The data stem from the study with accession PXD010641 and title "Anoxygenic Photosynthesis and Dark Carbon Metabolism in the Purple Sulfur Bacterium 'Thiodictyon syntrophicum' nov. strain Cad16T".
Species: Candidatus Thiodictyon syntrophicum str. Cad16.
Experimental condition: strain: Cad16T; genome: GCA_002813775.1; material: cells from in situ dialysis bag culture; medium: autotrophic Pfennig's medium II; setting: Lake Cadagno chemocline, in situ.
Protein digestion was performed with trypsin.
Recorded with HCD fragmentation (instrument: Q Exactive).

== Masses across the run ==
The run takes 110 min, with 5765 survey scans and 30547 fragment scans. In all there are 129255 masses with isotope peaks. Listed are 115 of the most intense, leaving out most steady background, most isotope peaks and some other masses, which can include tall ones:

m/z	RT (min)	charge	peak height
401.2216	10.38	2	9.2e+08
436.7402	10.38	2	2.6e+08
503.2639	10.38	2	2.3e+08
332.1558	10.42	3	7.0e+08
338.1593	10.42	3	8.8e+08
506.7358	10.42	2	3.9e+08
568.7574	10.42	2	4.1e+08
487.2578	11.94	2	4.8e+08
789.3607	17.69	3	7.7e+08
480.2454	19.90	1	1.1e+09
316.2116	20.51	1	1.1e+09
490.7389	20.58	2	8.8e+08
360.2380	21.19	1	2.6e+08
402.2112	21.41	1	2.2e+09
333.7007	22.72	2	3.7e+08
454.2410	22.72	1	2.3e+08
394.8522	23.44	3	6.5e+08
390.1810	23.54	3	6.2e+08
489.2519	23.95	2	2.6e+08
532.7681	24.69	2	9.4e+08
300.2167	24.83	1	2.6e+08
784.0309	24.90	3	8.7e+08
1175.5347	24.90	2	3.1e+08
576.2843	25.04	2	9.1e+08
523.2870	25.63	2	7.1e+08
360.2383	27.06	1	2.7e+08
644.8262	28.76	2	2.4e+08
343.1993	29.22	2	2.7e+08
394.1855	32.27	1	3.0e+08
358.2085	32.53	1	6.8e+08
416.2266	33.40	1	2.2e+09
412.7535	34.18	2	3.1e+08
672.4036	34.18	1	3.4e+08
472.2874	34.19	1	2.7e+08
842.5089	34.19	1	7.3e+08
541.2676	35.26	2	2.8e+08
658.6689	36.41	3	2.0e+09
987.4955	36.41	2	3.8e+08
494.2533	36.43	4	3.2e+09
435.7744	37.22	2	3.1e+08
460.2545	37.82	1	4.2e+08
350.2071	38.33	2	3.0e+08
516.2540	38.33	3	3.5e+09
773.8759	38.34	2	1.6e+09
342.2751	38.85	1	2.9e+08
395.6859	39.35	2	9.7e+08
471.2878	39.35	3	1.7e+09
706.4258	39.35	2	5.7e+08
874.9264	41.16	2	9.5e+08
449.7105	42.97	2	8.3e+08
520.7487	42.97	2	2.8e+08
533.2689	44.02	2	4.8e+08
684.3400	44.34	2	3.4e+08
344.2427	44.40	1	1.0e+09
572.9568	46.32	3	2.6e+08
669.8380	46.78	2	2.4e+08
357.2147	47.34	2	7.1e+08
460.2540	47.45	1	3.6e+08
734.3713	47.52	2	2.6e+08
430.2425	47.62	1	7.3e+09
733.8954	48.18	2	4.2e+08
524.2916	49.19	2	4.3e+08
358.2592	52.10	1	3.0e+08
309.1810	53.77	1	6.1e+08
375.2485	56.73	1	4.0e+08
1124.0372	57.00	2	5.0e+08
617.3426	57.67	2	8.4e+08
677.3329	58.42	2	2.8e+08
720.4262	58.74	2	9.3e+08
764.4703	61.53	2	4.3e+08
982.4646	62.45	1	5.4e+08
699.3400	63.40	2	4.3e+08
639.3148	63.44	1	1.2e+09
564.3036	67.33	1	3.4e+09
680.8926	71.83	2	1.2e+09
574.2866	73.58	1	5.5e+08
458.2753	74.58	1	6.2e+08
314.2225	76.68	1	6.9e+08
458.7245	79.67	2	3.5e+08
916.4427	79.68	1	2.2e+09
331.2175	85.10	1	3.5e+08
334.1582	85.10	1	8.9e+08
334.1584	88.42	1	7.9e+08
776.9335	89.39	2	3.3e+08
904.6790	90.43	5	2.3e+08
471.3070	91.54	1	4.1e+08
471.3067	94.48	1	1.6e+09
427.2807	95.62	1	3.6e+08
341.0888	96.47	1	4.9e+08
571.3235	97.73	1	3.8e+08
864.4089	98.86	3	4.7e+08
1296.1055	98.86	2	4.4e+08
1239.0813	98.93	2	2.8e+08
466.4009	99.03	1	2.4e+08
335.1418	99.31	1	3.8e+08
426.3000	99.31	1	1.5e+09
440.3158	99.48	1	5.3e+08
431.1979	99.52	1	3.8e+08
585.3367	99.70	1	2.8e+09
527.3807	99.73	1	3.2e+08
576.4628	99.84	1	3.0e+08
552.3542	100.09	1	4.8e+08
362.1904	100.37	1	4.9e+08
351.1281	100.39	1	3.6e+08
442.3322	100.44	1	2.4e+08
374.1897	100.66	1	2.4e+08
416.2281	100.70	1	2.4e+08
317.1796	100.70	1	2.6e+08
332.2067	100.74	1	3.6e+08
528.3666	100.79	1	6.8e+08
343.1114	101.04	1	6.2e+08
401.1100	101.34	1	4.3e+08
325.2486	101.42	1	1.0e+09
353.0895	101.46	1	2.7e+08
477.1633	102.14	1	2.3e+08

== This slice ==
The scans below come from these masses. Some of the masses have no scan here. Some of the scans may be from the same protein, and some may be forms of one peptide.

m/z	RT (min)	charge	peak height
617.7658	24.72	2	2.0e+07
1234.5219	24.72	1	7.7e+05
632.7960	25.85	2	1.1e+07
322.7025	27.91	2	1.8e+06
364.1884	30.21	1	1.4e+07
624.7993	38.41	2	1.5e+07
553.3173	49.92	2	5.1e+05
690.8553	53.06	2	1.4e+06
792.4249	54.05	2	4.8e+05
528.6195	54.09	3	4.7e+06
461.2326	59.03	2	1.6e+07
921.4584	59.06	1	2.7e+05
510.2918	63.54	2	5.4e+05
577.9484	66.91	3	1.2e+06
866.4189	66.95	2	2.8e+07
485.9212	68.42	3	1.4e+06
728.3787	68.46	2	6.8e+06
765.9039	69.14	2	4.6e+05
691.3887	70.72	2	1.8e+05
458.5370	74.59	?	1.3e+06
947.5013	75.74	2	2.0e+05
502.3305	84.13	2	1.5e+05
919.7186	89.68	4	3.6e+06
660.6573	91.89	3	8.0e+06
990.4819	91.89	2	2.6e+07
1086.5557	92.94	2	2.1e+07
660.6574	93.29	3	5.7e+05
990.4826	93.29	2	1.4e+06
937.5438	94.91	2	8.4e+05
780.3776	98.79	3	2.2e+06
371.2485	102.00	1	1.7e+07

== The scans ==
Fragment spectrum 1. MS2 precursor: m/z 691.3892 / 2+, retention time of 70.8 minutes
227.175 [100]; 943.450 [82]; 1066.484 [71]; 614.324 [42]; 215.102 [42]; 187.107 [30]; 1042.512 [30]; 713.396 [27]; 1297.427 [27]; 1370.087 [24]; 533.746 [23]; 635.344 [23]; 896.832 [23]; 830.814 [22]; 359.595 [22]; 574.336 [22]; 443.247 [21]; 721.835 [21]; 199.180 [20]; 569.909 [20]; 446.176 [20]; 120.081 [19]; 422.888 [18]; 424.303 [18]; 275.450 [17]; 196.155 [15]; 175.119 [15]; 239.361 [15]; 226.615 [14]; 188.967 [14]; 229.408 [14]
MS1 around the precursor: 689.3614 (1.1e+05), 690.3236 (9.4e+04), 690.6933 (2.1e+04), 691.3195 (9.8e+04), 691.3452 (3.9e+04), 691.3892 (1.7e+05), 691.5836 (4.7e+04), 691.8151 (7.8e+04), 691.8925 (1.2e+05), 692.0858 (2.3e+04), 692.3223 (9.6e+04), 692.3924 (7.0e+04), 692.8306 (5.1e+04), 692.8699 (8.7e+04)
First choice: ILIVDDVPDNIR
Confidence: 99%
From: diguanylate cyclase (THSYN_26980, A0A2K8UII2, Candidatus Thiodictyon)
Assignments: 175.119 = y1 | 614.324 = y5 | 713.396 = y6 | 943.450 = y8 | 1042.512 = y9 | 227.175 = b2 | 199.180 = a2

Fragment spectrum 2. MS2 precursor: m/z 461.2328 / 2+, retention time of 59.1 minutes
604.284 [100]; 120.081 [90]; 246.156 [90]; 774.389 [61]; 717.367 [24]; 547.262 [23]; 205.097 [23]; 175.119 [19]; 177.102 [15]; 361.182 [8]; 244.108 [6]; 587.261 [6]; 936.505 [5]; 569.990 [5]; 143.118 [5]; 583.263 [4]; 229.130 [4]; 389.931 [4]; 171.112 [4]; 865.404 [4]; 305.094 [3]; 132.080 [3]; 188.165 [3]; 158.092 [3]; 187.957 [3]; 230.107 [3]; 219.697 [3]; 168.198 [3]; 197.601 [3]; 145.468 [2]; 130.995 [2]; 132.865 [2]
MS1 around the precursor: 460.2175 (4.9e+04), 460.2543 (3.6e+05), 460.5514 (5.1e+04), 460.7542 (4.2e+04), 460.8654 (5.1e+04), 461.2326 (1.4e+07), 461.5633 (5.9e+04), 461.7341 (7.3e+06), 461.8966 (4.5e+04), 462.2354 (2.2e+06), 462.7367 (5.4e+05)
First choice: FGLGWDAR
Confidence: 99%
From: Chemical-damaging agent resistance protein C (THSYN_05180, A0A2K8UGK8, Candidatus Thiodictyon)
Assignments: 175.119 = y1 | 246.156 = y2 | 361.182 = y3 | 547.262 = y4 | 604.284 = y5 | 717.367 = y6 | 774.389 = y7 | 205.097 = b2 | 158.092 = y1-NH3 | 229.130 = y2-NH3 | 587.261 = y5-NH3 | 177.102 = a2 | 143.118 = int. GL-CO | 171.112 = int. GL | 244.108 = int. GW | 120.081 = immonium F

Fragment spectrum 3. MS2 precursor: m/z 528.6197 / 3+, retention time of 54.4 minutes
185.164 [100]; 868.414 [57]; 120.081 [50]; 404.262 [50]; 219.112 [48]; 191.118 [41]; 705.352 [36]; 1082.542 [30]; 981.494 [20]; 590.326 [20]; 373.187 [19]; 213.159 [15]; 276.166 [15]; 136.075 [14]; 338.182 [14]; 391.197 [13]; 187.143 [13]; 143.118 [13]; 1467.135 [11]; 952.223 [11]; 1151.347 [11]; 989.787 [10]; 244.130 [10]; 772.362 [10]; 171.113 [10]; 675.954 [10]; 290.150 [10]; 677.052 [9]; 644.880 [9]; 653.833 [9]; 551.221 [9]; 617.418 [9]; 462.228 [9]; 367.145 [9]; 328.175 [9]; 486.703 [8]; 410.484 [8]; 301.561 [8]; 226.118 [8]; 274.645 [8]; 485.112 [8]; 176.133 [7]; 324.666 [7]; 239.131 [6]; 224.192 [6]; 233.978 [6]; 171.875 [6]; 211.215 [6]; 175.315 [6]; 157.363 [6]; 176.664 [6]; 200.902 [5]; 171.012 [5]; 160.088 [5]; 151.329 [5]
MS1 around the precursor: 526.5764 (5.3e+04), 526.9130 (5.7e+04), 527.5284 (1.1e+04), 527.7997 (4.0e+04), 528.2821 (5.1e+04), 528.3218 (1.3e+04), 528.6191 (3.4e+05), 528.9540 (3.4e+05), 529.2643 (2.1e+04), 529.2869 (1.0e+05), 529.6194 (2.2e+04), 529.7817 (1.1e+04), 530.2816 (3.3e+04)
First choice: IVFAATIYDADTRK
Confidence: 99%
From: Chemical-damaging agent resistance protein C (THSYN_05180, A0A2K8UGK8, Candidatus Thiodictyon)
Assignments: 404.262 = y3 | 590.326 = y5 | 705.352 = y6 | 868.414 = y7 | 981.494 = y8 | 1082.542 = y9 | 213.159 = b2 | 185.164 = a2 | 191.118 = int. FA-CO | 219.112 = int. FA | 226.118 = int. AAT-H2O | 244.130 = int. AAT | 290.150 = int. FAA | 391.197 = int. FAAT | 120.081 = immonium F | 136.075 = immonium Y

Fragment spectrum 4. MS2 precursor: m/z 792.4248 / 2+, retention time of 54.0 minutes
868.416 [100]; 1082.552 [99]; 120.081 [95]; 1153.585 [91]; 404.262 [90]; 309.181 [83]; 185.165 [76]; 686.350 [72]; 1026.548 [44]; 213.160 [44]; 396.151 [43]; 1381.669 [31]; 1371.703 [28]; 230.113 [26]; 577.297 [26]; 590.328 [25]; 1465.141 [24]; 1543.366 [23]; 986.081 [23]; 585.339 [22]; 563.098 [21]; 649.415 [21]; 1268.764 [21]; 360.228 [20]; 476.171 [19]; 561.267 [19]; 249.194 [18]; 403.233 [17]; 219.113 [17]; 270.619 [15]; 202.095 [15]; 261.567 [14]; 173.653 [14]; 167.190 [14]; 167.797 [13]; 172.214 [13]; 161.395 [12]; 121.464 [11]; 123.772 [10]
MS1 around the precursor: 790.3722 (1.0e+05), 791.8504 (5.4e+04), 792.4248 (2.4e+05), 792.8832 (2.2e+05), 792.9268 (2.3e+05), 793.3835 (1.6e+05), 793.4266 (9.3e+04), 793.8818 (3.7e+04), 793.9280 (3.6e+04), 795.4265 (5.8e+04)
Same neutral mass as scan 3, in a different charge state and at about the same time. Recurring here: that scan's b2, y3, y5, y7 and y9.
First choice: IVFAATIYDADTRK
Confidence: 99%
From: Chemical-damaging agent resistance protein C (THSYN_05180, A0A2K8UGK8, Candidatus Thiodictyon)
Assignments: 404.262 = y3 | 590.328 = y5 | 868.416 = y7 | 1082.552 = y9 | 1153.585 = y10 | 577.297 = y10 2+ | 1371.703 = y12 | 686.350 = y12 2+ | 213.160 = b2 | 360.228 = b3 | 585.339 = b6-H2O | 185.165 = a2 | 219.113 = int. FA | 120.081 = immonium F

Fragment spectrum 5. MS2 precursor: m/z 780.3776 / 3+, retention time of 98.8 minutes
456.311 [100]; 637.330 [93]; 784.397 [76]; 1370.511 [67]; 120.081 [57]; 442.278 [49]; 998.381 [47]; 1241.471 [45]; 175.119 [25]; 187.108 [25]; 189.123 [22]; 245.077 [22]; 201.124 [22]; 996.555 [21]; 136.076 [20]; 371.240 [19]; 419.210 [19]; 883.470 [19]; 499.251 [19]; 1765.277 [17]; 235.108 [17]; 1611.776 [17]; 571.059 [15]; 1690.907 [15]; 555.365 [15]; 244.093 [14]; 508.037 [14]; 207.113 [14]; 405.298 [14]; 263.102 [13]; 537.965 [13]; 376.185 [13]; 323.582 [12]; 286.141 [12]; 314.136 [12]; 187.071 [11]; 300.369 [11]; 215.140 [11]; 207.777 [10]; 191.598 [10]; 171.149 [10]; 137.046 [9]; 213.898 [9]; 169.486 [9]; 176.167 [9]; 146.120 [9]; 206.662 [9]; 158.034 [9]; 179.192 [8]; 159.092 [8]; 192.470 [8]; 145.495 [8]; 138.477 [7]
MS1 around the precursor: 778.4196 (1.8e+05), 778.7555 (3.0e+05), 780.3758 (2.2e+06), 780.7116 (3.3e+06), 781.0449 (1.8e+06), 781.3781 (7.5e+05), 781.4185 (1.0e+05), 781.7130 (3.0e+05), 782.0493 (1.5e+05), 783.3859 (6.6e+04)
First choice: FDLSEDFSTETALVFGELYR
Confidence: 90%
From: Chemical-damaging agent resistance protein C (THSYN_05180, A0A2K8UGK8, Candidatus Thiodictyon)
Assignments: 175.119 = y1 | 637.330 = y5 | 784.397 = y6 | 883.470 = y7 | 996.555 = y8 | 263.102 = b2 | 376.185 = b3 | 235.108 = a2 | 120.081 = immonium F | 136.076 = immonium Y

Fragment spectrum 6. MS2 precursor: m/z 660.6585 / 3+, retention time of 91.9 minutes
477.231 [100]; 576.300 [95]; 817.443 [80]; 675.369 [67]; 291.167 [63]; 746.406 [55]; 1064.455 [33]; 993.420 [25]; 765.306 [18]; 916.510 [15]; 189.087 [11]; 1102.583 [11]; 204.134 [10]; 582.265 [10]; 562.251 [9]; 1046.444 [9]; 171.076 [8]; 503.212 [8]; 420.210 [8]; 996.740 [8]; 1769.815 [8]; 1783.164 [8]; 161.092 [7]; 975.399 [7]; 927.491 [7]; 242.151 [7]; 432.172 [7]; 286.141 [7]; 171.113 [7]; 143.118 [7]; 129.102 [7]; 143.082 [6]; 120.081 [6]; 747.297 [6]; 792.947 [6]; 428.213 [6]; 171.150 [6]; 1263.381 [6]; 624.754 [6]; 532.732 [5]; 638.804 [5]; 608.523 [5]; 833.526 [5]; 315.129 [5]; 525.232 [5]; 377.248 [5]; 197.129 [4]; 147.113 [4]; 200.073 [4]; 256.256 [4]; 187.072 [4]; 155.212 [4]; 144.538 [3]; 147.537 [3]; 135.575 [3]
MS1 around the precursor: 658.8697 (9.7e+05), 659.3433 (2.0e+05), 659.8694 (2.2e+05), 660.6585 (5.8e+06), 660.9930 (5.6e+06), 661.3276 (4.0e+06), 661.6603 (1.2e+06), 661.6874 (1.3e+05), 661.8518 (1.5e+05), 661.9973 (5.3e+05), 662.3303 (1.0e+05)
First choice: STDGAAFDLDAVAAVVGESGK
Confidence: 99%
From: Chemical-damaging agent resistance protein C (THSYN_05180, A0A2K8UGK8, Candidatus Thiodictyon)
Assignments: 147.113 = y1 | 204.134 = y2 | 291.167 = y3 | 420.210 = y4 | 477.231 = y5 | 576.300 = y6 | 675.369 = y7 | 746.406 = y8 | 817.443 = y9 | 916.510 = y10 | 1102.583 = y12 | 189.087 = b2 | 432.172 = b5 | 503.212 = b6 | 765.306 = b8 | 993.420 = b10 | 1064.455 = b11 | 129.102 = y1-H2O | 171.076 = b2-H2O | 747.297 = b8-H2O | 975.399 = b10-H2O | 1046.444 = b11-H2O | 161.092 = a2 | 143.082 = int. AA | 143.118 = int. AV-CO | 171.113 = int. AV | 187.072 = int. DA | 242.151 = int. AVA | 286.141 = int. DAV | 315.129 = int. DGAA | 120.081 = immonium F

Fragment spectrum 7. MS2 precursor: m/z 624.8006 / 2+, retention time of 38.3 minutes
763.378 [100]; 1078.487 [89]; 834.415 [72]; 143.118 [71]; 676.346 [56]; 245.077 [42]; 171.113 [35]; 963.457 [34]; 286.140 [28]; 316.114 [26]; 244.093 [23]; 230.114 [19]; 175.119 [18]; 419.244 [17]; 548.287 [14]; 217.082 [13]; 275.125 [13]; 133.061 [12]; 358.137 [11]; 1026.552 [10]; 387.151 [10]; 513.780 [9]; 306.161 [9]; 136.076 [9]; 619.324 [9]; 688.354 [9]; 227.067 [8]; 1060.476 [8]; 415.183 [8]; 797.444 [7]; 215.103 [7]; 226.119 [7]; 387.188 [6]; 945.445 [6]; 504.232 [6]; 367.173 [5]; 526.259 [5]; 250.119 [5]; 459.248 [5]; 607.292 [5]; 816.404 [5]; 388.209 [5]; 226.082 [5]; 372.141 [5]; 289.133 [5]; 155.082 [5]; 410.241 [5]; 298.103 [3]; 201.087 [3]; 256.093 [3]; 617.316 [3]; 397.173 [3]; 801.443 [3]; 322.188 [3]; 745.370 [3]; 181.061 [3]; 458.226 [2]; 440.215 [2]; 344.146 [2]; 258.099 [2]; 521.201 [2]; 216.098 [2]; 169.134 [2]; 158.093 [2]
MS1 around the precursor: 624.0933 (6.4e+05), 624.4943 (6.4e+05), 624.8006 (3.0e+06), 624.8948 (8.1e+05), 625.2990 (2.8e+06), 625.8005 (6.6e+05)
First choice: AVDEASGAELMR
Confidence: 99%
From: Chemical-damaging agent resistance protein C (THSYN_05180, A0A2K8UGK8, Candidatus Thiodictyon)
Assignments: 175.119 = y1 | 306.161 = y2 | 419.244 = y3 | 548.287 = y4 | 619.324 = y5 | 676.346 = y6 | 763.378 = y7 | 834.415 = y8 | 963.457 = y9 | 1078.487 = y10 | 171.113 = b2 | 286.140 = b3 | 415.183 = b4 | 158.093 = y1-NH3 | 289.133 = y2-NH3 | 745.370 = y7-H2O | 816.404 = y8-H2O | 945.445 = y9-H2O | 1060.476 = y10-H2O | 397.173 = b4-H2O | 143.118 = a2 | 387.188 = a4 | 201.087 = int. EA | 215.103 = int. VD | 216.098 = int. ASG | 217.082 = int. DE-CO | 227.067 = int. DE-H2O | 245.077 = int. DE | 298.103 = int. DEA-H2O | 316.114 = int. DEA | 344.146 = int. VDE

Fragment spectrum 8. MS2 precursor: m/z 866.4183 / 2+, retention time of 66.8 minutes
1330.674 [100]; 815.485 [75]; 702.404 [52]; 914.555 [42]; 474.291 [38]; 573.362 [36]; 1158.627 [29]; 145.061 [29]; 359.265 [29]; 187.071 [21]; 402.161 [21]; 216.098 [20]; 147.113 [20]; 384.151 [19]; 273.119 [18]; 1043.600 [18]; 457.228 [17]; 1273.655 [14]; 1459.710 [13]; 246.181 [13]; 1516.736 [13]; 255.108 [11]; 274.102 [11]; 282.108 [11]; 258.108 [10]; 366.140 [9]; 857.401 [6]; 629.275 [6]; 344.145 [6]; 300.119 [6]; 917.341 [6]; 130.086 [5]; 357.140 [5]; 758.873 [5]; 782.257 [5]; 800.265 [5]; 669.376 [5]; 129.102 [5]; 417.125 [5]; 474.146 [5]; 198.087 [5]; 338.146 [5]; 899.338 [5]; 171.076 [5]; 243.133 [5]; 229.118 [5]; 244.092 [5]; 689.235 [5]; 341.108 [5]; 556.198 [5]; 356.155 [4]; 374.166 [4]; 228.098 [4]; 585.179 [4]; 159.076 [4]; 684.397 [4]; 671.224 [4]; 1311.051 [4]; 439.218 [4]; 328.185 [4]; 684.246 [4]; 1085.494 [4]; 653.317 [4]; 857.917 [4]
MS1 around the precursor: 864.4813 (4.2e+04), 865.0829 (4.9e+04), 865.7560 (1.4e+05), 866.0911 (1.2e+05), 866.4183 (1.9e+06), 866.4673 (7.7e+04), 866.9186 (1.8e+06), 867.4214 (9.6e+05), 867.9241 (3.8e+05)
First choice: SGAGEGDDEVIEVDLVK
Confidence: 99%
From: Chemical-damaging agent resistance protein C (THSYN_05180, A0A2K8UGK8, Candidatus Thiodictyon)
Assignments: 147.113 = y1 | 246.181 = y2 | 359.265 = y3 | 474.291 = y4 | 573.362 = y5 | 702.404 = y6 | 815.485 = y7 | 914.555 = y8 | 1043.600 = y9 | 1158.627 = y10 | 1273.655 = y11 | 1330.674 = y12 | 1459.710 = y13 | 1516.736 = y14 | 758.873 = y14 2+ | 145.061 = b2 | 216.098 = b3 | 273.119 = b4 | 402.161 = b5 | 689.235 = b8 | 917.341 = b10 | 129.102 = y1-H2O | 130.086 = y1-NH3 | 684.397 = y6-H2O | 198.087 = b3-H2O | 255.108 = b4-H2O | 384.151 = b5-H2O | 556.198 = b7-H2O | 671.224 = b8-H2O | 800.265 = b9-H2O | 899.338 = b10-H2O | 374.166 = a5 | 159.076 = int. GE-CO | 187.071 = int. GE | 229.118 = int. EV | 243.133 = int. IE | 244.092 = int. GEG | 258.108 = int. AGE | 328.185 = int. VDL | 344.145 = int. DEV | 417.125 = int. EGDD | 457.228 = int. DEVI

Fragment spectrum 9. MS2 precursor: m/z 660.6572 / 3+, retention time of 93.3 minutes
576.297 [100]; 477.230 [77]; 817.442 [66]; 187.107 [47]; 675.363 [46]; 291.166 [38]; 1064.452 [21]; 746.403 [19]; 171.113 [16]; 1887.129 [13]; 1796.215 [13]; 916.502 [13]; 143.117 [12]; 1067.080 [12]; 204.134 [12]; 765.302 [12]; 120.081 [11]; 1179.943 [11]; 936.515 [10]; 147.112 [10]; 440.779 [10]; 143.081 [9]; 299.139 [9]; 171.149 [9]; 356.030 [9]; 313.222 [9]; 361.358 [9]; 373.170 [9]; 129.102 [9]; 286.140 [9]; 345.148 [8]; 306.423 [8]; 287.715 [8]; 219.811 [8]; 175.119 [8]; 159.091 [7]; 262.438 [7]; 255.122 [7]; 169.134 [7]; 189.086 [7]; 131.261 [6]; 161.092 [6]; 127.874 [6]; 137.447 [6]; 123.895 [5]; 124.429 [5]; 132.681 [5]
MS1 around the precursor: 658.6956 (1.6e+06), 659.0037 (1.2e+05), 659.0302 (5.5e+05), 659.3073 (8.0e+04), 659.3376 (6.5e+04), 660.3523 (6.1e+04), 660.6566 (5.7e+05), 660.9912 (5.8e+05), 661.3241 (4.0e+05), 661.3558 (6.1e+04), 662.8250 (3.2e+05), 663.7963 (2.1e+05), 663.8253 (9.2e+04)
The same precursor as scan 6. Recurring here: scan 6's y2, y3, y5, y6, y7, y8, y9 and y10.
First choice: STDGAAFDLDAVAAVVGESGK
Confidence: 99%
From: Chemical-damaging agent resistance protein C (THSYN_05180, A0A2K8UGK8, Candidatus Thiodictyon)
Assignments: 147.112 = y1 | 204.134 = y2 | 291.166 = y3 | 477.230 = y5 | 576.297 = y6 | 675.363 = y7 | 746.403 = y8 | 817.442 = y9 | 916.502 = y10 | 189.086 = b2 | 765.302 = b8 | 1064.452 = b11 | 129.102 = y1-H2O | 187.107 = y2-NH3 | 161.092 = a2 | 143.081 = int. AA | 143.117 = int. AV-CO | 171.113 = int. AV | 286.140 = int. DAV | 373.170 = int. VGES | 120.081 = immonium F

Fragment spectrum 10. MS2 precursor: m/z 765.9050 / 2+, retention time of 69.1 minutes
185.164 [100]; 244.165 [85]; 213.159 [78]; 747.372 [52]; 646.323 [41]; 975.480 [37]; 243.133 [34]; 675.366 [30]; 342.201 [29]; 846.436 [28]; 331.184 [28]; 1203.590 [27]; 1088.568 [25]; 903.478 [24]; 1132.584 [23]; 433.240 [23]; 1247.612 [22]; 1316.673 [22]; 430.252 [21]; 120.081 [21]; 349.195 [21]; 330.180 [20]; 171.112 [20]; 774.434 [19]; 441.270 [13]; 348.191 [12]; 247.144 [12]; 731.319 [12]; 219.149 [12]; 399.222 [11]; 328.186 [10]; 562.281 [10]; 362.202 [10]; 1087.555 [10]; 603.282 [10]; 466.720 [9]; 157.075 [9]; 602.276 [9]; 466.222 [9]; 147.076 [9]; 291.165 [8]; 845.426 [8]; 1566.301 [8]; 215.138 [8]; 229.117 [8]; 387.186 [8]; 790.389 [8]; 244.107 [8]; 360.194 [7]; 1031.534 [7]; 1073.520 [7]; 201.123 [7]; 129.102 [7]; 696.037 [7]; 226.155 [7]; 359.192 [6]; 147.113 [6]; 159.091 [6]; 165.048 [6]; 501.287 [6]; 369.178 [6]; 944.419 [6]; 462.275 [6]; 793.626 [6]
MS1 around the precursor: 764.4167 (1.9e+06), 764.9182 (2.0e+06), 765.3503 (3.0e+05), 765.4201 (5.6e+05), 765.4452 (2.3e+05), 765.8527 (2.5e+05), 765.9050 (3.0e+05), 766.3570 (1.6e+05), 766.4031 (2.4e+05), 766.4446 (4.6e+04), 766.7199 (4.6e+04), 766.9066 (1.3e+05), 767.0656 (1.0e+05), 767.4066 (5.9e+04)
First choice: LGLDTQEVLEAAGSK
Confidence: 99%
From: Vi polysaccharide biosynthesis protein VipA/TviB (THSYN_01940, A0A2K8U2M9, Candidatus Thiodictyon)
Assignments: 147.113 = y1 | 291.165 = y3 | 362.202 = y4 | 433.240 = y5 | 562.281 = y6 | 675.366 = y7 | 774.434 = y8 | 903.478 = y9 | 1031.534 = y10 | 1132.584 = y11 | 1247.612 = y12 | 171.112 = b2 | 399.222 = b4 | 129.102 = y1-H2O

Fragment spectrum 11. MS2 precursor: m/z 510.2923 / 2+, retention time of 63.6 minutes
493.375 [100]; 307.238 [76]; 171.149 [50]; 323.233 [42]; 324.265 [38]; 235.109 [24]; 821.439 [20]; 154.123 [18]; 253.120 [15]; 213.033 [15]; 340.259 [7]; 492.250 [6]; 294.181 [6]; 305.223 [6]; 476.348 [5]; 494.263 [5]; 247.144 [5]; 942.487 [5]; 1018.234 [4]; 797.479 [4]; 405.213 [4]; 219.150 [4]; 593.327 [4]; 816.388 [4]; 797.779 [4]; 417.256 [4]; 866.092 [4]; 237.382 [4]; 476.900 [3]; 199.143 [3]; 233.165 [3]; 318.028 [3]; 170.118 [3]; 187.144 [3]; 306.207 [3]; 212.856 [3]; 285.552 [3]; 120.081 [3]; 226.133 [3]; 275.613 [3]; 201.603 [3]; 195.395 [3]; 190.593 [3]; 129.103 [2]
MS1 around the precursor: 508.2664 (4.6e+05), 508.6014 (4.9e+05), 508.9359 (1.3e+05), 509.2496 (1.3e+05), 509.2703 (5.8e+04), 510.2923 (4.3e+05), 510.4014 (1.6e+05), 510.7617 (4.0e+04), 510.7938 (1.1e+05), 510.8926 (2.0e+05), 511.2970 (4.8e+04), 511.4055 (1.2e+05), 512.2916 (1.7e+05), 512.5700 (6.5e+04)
First choice: VVDIVAEFK
Confidence: 98%
From: Vi polysaccharide biosynthesis protein VipA/TviB (THSYN_01940, A0A2K8U2M9, Candidatus Thiodictyon)
Assignments: 294.181 = y2 | 494.263 = y4 | 593.327 = y5 | 821.439 = y7 | 199.143 = b2 | 129.103 = y1-H2O | 405.213 = y3-H2O | 171.149 = a2 | 120.081 = immonium F

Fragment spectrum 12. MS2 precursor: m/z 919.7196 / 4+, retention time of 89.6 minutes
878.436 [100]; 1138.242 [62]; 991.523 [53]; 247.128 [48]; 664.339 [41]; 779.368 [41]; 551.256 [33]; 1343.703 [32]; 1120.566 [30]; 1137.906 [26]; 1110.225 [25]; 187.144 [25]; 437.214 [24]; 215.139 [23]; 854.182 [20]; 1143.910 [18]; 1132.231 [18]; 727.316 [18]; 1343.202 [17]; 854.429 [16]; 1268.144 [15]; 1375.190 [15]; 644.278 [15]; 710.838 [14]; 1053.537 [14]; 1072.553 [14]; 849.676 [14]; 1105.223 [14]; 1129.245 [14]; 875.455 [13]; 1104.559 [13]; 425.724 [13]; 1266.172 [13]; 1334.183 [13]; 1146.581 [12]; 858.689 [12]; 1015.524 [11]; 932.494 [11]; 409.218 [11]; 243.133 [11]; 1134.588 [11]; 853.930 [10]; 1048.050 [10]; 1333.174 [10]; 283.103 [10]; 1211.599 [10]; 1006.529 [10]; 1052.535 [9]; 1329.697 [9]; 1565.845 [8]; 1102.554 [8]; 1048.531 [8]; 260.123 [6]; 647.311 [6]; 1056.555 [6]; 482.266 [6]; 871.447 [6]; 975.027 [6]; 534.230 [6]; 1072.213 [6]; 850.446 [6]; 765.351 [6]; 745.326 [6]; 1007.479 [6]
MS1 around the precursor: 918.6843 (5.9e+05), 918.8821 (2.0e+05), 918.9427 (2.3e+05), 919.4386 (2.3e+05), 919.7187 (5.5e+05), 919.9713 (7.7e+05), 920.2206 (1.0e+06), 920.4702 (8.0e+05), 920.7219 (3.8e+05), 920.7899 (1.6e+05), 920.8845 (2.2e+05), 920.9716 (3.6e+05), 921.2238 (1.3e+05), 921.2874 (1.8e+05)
First choice: no reliable match

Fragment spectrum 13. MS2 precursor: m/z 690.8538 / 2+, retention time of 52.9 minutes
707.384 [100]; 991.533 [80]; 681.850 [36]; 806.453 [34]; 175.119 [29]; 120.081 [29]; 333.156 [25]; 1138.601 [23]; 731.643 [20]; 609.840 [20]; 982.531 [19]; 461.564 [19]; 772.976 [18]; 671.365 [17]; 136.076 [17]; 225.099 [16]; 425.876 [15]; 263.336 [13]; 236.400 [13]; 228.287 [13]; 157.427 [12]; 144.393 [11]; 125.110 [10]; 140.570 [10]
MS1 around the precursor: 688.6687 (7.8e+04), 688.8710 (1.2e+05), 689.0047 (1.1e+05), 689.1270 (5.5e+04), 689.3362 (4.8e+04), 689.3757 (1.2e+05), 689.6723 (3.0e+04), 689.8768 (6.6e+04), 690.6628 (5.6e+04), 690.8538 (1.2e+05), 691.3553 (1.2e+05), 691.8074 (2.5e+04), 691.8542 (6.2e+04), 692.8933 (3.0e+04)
First choice: QNFGQVANAYIR
Confidence: 90%
From: Chemical-damaging agent resistance protein C (THSYN_05180, A0A2K8UGK8, Candidatus Thiodictyon)
Assignments: 175.119 = y1 | 707.384 = y6 | 806.453 = y7 | 991.533 = y9 | 1138.601 = y10 | 225.099 = b2-H2O | 681.850 = precursor-H2O 2+ | 333.156 = int. FGQ | 120.081 = immonium F | 136.076 = immonium Y

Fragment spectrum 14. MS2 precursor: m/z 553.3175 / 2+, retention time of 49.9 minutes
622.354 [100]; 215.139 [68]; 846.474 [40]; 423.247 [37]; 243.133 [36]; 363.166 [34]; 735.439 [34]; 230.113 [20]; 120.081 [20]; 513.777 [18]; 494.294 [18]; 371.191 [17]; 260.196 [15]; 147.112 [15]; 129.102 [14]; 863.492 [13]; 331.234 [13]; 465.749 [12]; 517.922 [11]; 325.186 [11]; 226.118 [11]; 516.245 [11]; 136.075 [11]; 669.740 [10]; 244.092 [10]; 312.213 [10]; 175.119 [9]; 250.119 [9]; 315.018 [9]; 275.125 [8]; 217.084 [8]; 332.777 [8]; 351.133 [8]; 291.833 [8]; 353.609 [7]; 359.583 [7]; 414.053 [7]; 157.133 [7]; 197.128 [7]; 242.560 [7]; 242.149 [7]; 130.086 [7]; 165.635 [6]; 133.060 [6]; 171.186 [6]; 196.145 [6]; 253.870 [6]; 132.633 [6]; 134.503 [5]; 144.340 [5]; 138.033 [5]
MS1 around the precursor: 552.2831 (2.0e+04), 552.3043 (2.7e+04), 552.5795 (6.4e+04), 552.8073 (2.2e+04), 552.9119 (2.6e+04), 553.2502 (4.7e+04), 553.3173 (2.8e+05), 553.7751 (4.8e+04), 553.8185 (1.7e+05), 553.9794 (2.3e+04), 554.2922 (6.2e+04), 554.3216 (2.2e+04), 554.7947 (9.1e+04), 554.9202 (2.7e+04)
First choice: LEQIGAYALK
Confidence: 99%
From: 1-(5-phosphoribosyl)-5-((5-phosphoribosylamino)methylideneamino)imidazole-4-carboxamide isomerase (THSYN_00280, A0A2K8U2B2, Candidatus Thiodictyon)
Assignments: 147.112 = y1 | 260.196 = y2 | 331.234 = y3 | 494.294 = y4 | 622.354 = y6 | 735.439 = y7 | 863.492 = y8 | 243.133 = b2 | 371.191 = b3 | 129.102 = y1-H2O | 130.086 = y1-NH3 | 846.474 = y8-NH3 | 215.139 = a2 | 242.149 = int. QI | 363.166 = int. GAYA | 136.075 = immonium Y

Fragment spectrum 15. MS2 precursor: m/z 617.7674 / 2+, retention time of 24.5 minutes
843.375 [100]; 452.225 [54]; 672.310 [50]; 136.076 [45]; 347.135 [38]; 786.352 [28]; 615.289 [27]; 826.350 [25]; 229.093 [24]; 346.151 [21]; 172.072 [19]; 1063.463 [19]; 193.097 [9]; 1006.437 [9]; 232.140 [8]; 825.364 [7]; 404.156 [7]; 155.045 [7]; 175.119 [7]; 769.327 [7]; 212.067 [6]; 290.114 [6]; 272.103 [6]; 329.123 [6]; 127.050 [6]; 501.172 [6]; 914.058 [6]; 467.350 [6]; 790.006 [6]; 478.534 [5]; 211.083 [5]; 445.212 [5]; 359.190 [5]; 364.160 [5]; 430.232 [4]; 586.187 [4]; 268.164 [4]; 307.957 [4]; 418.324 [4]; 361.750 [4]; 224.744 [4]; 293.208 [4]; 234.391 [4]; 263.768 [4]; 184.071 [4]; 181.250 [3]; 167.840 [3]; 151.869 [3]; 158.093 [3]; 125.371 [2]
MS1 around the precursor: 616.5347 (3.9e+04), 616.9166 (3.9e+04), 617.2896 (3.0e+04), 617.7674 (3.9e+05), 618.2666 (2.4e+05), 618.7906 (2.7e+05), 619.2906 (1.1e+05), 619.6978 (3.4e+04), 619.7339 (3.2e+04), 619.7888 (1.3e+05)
First choice: GNGYGNGYGYGR
Confidence: 99%
From: Sulfur globule protein CV1 (THSYN_05960, A0A2K8U4N2, Candidatus Thiodictyon)
Assignments: 175.119 = y1 | 232.140 = y2 | 452.225 = y4 | 615.289 = y5 | 672.310 = y6 | 786.352 = y7 | 843.375 = y8 | 1006.437 = y9 | 1063.463 = y10 | 172.072 = b2 | 229.093 = b3 | 158.093 = y1-NH3 | 769.327 = y7-NH3 | 826.350 = y8-NH3 | 155.045 = b2-NH3 | 211.083 = b3-H2O | 212.067 = b3-NH3 | 136.076 = immonium Y

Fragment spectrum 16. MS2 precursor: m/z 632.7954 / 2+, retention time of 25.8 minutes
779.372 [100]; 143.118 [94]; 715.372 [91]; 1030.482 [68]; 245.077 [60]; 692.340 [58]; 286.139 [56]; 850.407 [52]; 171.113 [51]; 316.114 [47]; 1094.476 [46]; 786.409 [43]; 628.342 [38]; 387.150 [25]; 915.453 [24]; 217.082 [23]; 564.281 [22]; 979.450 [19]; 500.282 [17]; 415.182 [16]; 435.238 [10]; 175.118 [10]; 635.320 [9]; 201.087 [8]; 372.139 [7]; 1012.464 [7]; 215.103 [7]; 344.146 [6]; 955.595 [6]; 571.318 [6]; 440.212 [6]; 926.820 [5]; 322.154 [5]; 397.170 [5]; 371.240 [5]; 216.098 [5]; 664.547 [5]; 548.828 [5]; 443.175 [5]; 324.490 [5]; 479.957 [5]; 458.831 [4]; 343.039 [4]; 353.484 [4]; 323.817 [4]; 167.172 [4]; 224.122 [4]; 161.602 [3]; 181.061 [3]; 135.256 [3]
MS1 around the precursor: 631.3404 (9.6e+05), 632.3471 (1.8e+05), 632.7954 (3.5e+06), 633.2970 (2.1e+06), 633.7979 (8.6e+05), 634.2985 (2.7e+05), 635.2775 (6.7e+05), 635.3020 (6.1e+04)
Relative to scan 7, this peptide measures about 15.99 Da heavier. Recurring here: that scan's b2, b3, b4 and y1. Shifted by that mass: that scan's y2 to 322.154, y3 to 435.238, y4 to 564.281, y5 to 635.320, y6 to 692.340.
First choice: AVDEASGAELM(ox)R
Confidence: 99%
From: Chemical-damaging agent resistance protein C (THSYN_05180, A0A2K8UGK8, Candidatus Thiodictyon)
Assignments: 175.118 = y1 | 322.154 = y2 | 435.238 = y3 | 564.281 = y4 | 635.320 = y5 | 692.340 = y6 | 779.372 = y7 | 850.407 = y8 | 979.450 = y9 | 1094.476 = y10 | 171.113 = b2 | 286.139 = b3 | 415.182 = b4 | 371.240 = y3-CH4SO | 500.282 = y4-CH4SO | 571.318 = y5-CH4SO | 628.342 = y6-CH4SO | 715.372 = y7-CH4SO | 786.409 = y8-CH4SO | 915.453 = y9-CH4SO | 1030.482 = y10-CH4SO | 397.170 = b4-H2O | 143.118 = a2 | 201.087 = int. EA | 215.103 = int. VD | 216.098 = int. ASG | 217.082 = int. DE-CO | 245.077 = int. DE | 316.114 = int. DEA | 344.146 = int. VDE

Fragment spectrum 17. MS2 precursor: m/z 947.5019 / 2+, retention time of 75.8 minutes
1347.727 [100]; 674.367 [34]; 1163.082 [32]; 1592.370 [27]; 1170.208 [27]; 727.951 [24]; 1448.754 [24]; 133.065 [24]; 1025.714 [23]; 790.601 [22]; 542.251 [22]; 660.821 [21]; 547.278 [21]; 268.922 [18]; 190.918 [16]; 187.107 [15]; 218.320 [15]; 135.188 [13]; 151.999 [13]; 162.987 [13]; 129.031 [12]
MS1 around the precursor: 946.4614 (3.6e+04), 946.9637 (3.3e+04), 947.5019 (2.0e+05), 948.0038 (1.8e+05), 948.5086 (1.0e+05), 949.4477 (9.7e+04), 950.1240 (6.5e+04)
First choice: ITSGSTPQTAALIDSLYR
Confidence: 60%
From: Vi polysaccharide biosynthesis protein VipA/TviB (THSYN_01940, A0A2K8U2M9, Candidatus Thiodictyon), if the peptide is right
Assignments: 1347.727 = y12 | 674.367 = y12 2+ | 1448.754 = y13 | 547.278 = b6

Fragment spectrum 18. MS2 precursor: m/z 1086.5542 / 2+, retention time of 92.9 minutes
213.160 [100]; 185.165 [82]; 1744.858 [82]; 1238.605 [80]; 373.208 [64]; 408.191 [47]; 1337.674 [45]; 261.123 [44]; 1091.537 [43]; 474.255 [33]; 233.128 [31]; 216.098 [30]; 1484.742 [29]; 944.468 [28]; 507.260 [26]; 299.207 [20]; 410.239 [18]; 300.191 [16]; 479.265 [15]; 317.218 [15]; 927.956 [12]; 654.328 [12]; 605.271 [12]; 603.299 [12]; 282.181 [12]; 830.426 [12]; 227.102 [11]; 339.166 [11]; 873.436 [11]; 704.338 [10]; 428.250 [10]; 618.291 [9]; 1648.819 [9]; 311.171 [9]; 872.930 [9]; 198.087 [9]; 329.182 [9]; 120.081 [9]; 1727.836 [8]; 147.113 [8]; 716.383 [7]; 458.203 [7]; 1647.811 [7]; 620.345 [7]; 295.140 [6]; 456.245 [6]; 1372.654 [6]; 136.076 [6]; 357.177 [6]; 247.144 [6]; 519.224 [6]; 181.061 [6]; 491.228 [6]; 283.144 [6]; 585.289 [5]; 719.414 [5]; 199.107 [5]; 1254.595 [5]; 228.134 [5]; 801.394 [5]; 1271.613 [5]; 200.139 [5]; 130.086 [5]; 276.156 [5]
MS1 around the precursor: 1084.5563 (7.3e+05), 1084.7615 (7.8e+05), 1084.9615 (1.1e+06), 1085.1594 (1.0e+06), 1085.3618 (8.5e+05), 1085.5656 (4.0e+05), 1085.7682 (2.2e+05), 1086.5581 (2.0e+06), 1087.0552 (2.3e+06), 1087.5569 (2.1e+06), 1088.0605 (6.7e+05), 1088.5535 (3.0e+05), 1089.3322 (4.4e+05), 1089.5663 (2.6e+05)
First choice: VLSQPYFVFFNNLETPEK
Confidence: 99%
From: Chemical-damaging agent resistance protein C (THSYN_05180, A0A2K8UGK8, Candidatus Thiodictyon)
Assignments: 147.113 = y1 | 276.156 = y2 | 373.208 = y3 | 474.255 = y4 | 603.299 = y5 | 716.383 = y6 | 830.426 = y7 | 944.468 = y8 | 1091.537 = y9 | 1238.605 = y10 | 1337.674 = y11 | 1484.742 = y12 | 1647.811 = y13 | 1744.858 = y14 | 872.930 = y14 2+ | 213.160 = b2 | 300.191 = b3 | 428.250 = b4 | 130.086 = y1-NH3 | 456.245 = y4-H2O | 585.289 = y5-H2O | 1727.836 = y14-NH3 | 927.956 = y15-H2O 2+ | 282.181 = b3-H2O | 410.239 = b4-H2O | 185.165 = a2 | 198.087 = int. SQ-H2O | 199.107 = int. TP | 200.139 = int. NL-CO | 216.098 = int. SQ | 227.102 = int. PE | 228.134 = int. NL | 233.128 = int. PY-CO | 247.144 = int. FV | 261.123 = int. PY | 311.171 = int. LSQ-H2O | 329.182 = int. LSQ | 339.166 = int. NLE-H2O | 357.177 = int. NLE | 408.191 = int. PYF | 507.260 = int. PYFV | 654.328 = int. PYFVF | 801.394 = int. PYFVFF | 120.081 = immonium F | 136.076 = immonium Y | 873.436 = y14 2+ M+1 | 1648.819 = y13 M+1

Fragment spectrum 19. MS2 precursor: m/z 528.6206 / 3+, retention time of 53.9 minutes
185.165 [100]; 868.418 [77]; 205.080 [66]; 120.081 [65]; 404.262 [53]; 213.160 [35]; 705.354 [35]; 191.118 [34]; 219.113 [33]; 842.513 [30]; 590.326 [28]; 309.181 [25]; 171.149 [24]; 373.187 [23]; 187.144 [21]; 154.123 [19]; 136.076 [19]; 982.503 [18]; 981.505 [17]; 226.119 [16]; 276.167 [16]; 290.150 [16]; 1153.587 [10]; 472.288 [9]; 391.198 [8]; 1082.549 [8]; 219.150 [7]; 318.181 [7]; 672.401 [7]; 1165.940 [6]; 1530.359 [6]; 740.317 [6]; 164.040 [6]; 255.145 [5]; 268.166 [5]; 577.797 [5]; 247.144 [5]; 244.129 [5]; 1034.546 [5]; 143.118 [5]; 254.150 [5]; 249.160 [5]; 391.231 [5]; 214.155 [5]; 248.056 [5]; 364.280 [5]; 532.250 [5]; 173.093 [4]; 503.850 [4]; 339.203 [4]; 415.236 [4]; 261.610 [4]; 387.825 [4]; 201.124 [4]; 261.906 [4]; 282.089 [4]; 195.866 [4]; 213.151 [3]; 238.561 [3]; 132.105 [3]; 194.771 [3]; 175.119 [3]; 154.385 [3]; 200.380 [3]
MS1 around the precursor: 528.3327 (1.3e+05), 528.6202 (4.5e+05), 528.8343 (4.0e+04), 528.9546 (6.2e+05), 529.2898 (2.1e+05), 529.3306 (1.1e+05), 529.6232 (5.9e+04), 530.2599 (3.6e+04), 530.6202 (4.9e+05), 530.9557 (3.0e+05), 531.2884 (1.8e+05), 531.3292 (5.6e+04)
The same precursor as scan 3. The peaks in common include that scan's b2, y3, y5, y6, y7, y8 and y9.
First choice: IVFAATIYDADTRK
Confidence: 99%
From: Chemical-damaging agent resistance protein C (THSYN_05180, A0A2K8UGK8, Candidatus Thiodictyon)
Assignments: 404.262 = y3 | 590.326 = y5 | 705.354 = y6 | 868.418 = y7 | 981.505 = y8 | 1082.549 = y9 | 1153.587 = y10 | 213.160 = b2 | 185.165 = a2 | 173.093 = int. AT | 191.118 = int. FA-CO | 219.113 = int. FA | 219.150 = int. VF-CO | 226.119 = int. AAT-H2O | 244.129 = int. AAT | 247.144 = int. VF | 290.150 = int. FAA | 318.181 = int. VFA | 391.198 = int. FAAT | 120.081 = immonium F | 136.076 = immonium Y | 982.503 = y8 M+1

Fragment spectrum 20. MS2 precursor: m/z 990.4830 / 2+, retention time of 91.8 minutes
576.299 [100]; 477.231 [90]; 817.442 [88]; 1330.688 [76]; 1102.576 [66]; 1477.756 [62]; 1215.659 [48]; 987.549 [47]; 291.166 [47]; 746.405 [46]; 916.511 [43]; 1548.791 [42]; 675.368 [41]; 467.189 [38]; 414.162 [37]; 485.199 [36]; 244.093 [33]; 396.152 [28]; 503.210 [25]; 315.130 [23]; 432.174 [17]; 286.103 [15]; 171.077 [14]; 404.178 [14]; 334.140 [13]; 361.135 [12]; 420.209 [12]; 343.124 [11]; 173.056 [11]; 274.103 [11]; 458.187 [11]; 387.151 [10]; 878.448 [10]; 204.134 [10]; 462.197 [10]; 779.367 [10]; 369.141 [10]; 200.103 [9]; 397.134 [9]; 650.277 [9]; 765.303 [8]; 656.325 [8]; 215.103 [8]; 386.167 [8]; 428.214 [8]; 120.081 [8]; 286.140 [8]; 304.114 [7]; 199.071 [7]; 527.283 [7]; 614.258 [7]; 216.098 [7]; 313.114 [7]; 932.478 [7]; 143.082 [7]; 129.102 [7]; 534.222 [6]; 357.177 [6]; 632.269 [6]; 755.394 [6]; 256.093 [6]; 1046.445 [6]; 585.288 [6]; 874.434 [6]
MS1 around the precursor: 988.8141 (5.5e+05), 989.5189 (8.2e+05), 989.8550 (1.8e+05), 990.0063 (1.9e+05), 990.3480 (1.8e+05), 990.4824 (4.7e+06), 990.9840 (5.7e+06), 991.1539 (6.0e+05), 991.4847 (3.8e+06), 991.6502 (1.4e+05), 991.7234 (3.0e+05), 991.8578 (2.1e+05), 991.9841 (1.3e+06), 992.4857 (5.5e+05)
Same neutral mass as scan 9, in a different charge state. The peaks in common include scan 9's y2, y3, y5, y6, y7, y8, y9 and y10.
First choice: STDGAAFDLDAVAAVVGESGK
Confidence: 99%
From: Chemical-damaging agent resistance protein C (THSYN_05180, A0A2K8UGK8, Candidatus Thiodictyon)
Assignments: 204.134 = y2 | 291.166 = y3 | 420.209 = y4 | 477.231 = y5 | 576.299 = y6 | 675.368 = y7 | 746.405 = y8 | 817.442 = y9 | 916.511 = y10 | 987.549 = y11 | 1102.576 = y12 | 1215.659 = y13 | 1330.688 = y14 | 1477.756 = y15 | 1548.791 = y16 | 304.114 = b3 | 361.135 = b4 | 432.174 = b5 | 503.210 = b6 | 650.277 = b7 | 765.303 = b8 | 129.102 = y1-H2O | 171.077 = b2-H2O | 286.103 = b3-H2O | 343.124 = b4-H2O | 414.162 = b5-H2O | 485.199 = b6-H2O | 632.269 = b7-H2O | 1046.445 = b11-H2O | 404.178 = a5 | 143.082 = int. AA | 173.056 = int. DG | 200.103 = int. GAA | 244.093 = int. DGA | 256.093 = int. TDG-H2O | 274.103 = int. TDG | 286.140 = int. DAV | 315.130 = int. DGAA | 334.140 = int. AFD | 357.177 = int. DAVA | 120.081 = immonium F

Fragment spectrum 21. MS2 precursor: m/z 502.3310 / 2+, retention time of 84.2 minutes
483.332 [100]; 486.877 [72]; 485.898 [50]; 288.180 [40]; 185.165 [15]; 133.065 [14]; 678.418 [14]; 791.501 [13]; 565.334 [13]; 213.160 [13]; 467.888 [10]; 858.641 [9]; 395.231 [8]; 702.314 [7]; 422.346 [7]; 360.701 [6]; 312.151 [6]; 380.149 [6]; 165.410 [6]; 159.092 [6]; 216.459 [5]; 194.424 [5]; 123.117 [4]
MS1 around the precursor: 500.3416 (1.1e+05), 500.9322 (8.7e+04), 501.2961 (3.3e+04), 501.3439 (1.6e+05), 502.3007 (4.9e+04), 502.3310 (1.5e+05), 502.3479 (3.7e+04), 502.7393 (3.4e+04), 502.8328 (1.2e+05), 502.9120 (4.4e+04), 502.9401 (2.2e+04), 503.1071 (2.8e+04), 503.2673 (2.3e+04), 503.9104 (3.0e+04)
First choice: VLILGLTFK
Confidence: 90%
From: Vi polysaccharide biosynthesis protein VipA/TviB (THSYN_01940, A0A2K8U2M9, Candidatus Thiodictyon)
Assignments: 395.231 = y3 | 565.334 = y5 | 678.418 = y6 | 791.501 = y7 | 213.160 = b2 | 185.165 = a2

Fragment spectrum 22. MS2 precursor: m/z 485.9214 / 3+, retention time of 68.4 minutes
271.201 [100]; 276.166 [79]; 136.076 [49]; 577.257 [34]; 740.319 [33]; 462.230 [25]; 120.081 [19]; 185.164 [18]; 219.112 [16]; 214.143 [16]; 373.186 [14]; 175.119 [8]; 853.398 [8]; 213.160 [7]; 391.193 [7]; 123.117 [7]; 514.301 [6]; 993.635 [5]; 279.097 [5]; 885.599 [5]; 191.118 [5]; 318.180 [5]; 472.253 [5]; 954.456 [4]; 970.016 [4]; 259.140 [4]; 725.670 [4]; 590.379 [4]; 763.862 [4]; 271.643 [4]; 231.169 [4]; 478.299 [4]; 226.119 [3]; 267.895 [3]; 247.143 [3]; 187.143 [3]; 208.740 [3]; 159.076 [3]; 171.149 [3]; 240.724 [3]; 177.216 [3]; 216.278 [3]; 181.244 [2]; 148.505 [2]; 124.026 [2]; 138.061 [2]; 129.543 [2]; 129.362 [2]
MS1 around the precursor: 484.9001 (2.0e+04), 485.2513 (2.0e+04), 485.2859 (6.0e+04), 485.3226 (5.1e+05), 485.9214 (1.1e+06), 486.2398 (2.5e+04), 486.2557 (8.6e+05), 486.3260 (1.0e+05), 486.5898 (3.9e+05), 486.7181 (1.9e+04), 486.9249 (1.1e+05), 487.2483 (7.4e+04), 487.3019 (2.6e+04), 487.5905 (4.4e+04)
Against scan 4, the neutral mass is about 128.09 Da lighter. The peaks in common include scan 4's b2. Shifted by that mass: that scan's y3 to 276.166 (y2 here), y5 to 462.230 (y4 here), y7 to 740.319 (y6 here), y9 to 954.456 (y8 here).
First choice: IVFAATIYDADTR
Confidence: 99%
From: Chemical-damaging agent resistance protein C (THSYN_05180, A0A2K8UGK8, Candidatus Thiodictyon)
Assignments: 175.119 = y1 | 276.166 = y2 | 391.193 = y3 | 462.230 = y4 | 577.257 = y5 | 740.319 = y6 | 853.398 = y7 | 954.456 = y8 | 213.160 = b2 | 259.140 = y2-NH3 | 373.186 = y3-H2O | 185.164 = a2 | 191.118 = int. FA-CO | 219.112 = int. FA | 247.143 = int. VF | 279.097 = int. YD | 318.180 = int. VFA | 120.081 = immonium F | 136.076 = immonium Y

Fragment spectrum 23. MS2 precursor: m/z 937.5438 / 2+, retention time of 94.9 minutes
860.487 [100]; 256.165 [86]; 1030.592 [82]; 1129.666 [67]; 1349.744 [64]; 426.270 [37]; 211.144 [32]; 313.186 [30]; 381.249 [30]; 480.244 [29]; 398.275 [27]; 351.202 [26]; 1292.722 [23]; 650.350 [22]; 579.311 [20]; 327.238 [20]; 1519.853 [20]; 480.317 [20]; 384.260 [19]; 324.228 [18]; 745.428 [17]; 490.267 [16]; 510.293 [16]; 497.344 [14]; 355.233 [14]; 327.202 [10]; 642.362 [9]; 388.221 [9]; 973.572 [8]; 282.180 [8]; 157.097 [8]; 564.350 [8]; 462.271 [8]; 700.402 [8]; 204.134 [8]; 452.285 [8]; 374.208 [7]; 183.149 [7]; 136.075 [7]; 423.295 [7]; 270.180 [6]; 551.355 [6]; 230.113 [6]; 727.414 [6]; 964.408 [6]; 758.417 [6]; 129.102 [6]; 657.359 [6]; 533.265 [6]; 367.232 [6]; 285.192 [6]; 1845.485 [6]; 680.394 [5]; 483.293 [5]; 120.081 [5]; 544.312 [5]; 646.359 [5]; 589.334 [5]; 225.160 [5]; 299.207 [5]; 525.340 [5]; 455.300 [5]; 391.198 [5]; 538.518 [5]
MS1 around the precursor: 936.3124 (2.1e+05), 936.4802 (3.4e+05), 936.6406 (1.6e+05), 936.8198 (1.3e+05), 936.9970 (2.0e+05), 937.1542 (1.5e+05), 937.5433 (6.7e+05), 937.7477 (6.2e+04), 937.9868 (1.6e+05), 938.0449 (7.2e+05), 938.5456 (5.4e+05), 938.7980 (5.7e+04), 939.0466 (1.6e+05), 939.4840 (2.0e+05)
First choice: VGVVGLGYVGLPLAVEFGK
Confidence: 99%
From: Vi polysaccharide biosynthesis protein VipA/TviB (THSYN_01940, A0A2K8U2M9, Candidatus Thiodictyon)
Assignments: 204.134 = y2 | 351.202 = y3 | 480.244 = y4 | 579.311 = y5 | 650.350 = y6 | 860.487 = y8 | 973.572 = y9 | 1030.592 = y10 | 1129.666 = y11 | 1292.722 = y12 | 1349.744 = y13 | 1519.853 = y15 | 157.097 = b2 | 256.165 = b3 | 355.233 = b4 | 525.340 = b6 | 745.428 = b8 | 564.350 = b7-H2O | 727.414 = b8-H2O | 129.102 = a2 | 327.238 = a4 | 497.344 = a6 | 183.149 = int. LP-CO | 211.144 = int. LP | 270.180 = int. VGL | 282.180 = int. PLA | 313.186 = int. GVVG | 324.228 = int. LPL | 327.202 = int. VGLG | 367.232 = int. VGLP | 381.249 = int. GLPL | 391.198 = int. GLGY | 510.293 = int. PLAVE | 657.359 = int. PLAVEF | 120.081 = immonium F | 136.075 = immonium Y

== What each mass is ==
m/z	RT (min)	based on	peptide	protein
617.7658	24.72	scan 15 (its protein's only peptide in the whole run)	GNGYGNGYGYGR	Sulfur globule protein CV1 (A0A2K8U4N2) (rests on one peptide)
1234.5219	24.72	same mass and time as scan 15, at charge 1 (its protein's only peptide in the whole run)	GNGYGNGYGYGR	Sulfur globule protein CV1 (A0A2K8U4N2) (rests on one peptide)
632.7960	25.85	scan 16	AVDEASGAELM(ox)R	Chemical-damaging agent resistance protein C (A0A2K8UGK8)
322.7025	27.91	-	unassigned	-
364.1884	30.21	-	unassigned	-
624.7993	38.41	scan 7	AVDEASGAELMR	Chemical-damaging agent resistance protein C (A0A2K8UGK8)
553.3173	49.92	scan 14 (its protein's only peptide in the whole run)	LEQIGAYALK	1-(5-phosphoribosyl)-5-((5-phosphoribosylamino)methylideneamino)imidazole-4-carboxamide isomerase (A0A2K8U2B2) (rests on one peptide)
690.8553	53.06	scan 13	QNFGQVANAYIR	Chemical-damaging agent resistance protein C (A0A2K8UGK8)
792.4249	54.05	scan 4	IVFAATIYDADTRK	Chemical-damaging agent resistance protein C (A0A2K8UGK8)
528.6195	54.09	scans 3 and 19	IVFAATIYDADTRK	Chemical-damaging agent resistance protein C (A0A2K8UGK8)
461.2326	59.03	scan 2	FGLGWDAR	Chemical-damaging agent resistance protein C (A0A2K8UGK8)
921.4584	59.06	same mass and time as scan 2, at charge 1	FGLGWDAR	Chemical-damaging agent resistance protein C (A0A2K8UGK8)
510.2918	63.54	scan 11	VVDIVAEFK	Vi polysaccharide biosynthesis protein VipA/TviB (A0A2K8U2M9)
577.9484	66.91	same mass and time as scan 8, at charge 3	SGAGEGDDEVIEVDLVK	Chemical-damaging agent resistance protein C (A0A2K8UGK8)
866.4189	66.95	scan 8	SGAGEGDDEVIEVDLVK	Chemical-damaging agent resistance protein C (A0A2K8UGK8)
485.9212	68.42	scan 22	IVFAATIYDADTR	Chemical-damaging agent resistance protein C (A0A2K8UGK8)
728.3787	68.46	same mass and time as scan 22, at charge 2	IVFAATIYDADTR	Chemical-damaging agent resistance protein C (A0A2K8UGK8)
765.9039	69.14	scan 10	LGLDTQEVLEAAGSK	Vi polysaccharide biosynthesis protein VipA/TviB (A0A2K8U2M9)
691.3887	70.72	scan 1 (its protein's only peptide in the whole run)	ILIVDDVPDNIR	diguanylate cyclase (A0A2K8UII2) (rests on one peptide)
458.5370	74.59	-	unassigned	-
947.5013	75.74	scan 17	ITSGSTPQTAALIDSLYR (uncertain)	Vi polysaccharide biosynthesis protein VipA/TviB (A0A2K8U2M9), if the peptide is right
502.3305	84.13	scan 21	VLILGLTFK	Vi polysaccharide biosynthesis protein VipA/TviB (A0A2K8U2M9)
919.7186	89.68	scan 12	unassigned	-
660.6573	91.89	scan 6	STDGAAFDLDAVAAVVGESGK	Chemical-damaging agent resistance protein C (A0A2K8UGK8)
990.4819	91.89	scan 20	STDGAAFDLDAVAAVVGESGK	Chemical-damaging agent resistance protein C (A0A2K8UGK8)
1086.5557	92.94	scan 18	VLSQPYFVFFNNLETPEK	Chemical-damaging agent resistance protein C (A0A2K8UGK8)
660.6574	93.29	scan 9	STDGAAFDLDAVAAVVGESGK	Chemical-damaging agent resistance protein C (A0A2K8UGK8)
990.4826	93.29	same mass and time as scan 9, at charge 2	STDGAAFDLDAVAAVVGESGK	Chemical-damaging agent resistance protein C (A0A2K8UGK8)
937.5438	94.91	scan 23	VGVVGLGYVGLPLAVEFGK	Vi polysaccharide biosynthesis protein VipA/TviB (A0A2K8U2M9)
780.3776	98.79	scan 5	FDLSEDFSTETALVFGELYR	Chemical-damaging agent resistance protein C (A0A2K8UGK8)
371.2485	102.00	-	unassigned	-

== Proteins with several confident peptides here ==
- Scans 2, 3, 4, 5, 6, 7, 8, 9, 13, 16, 18, 19, 20 and 22: 9 peptides of Chemical-damaging agent resistance protein C (THSYN_05180, A0A2K8UGK8, Candidatus Thiodictyon). These scans cover residues 25-71, 81-97 and 105-162 of its 189 residues.
- Scans 10, 11, 21 and 23: 4 peptides of Vi polysaccharide biosynthesis protein VipA/TviB (THSYN_01940, A0A2K8U2M9, Candidatus Thiodictyon). These scans cover residues 12-30, 235-249, 320-328 and 339-347 of its 428 residues. Scan 17 may belong here too.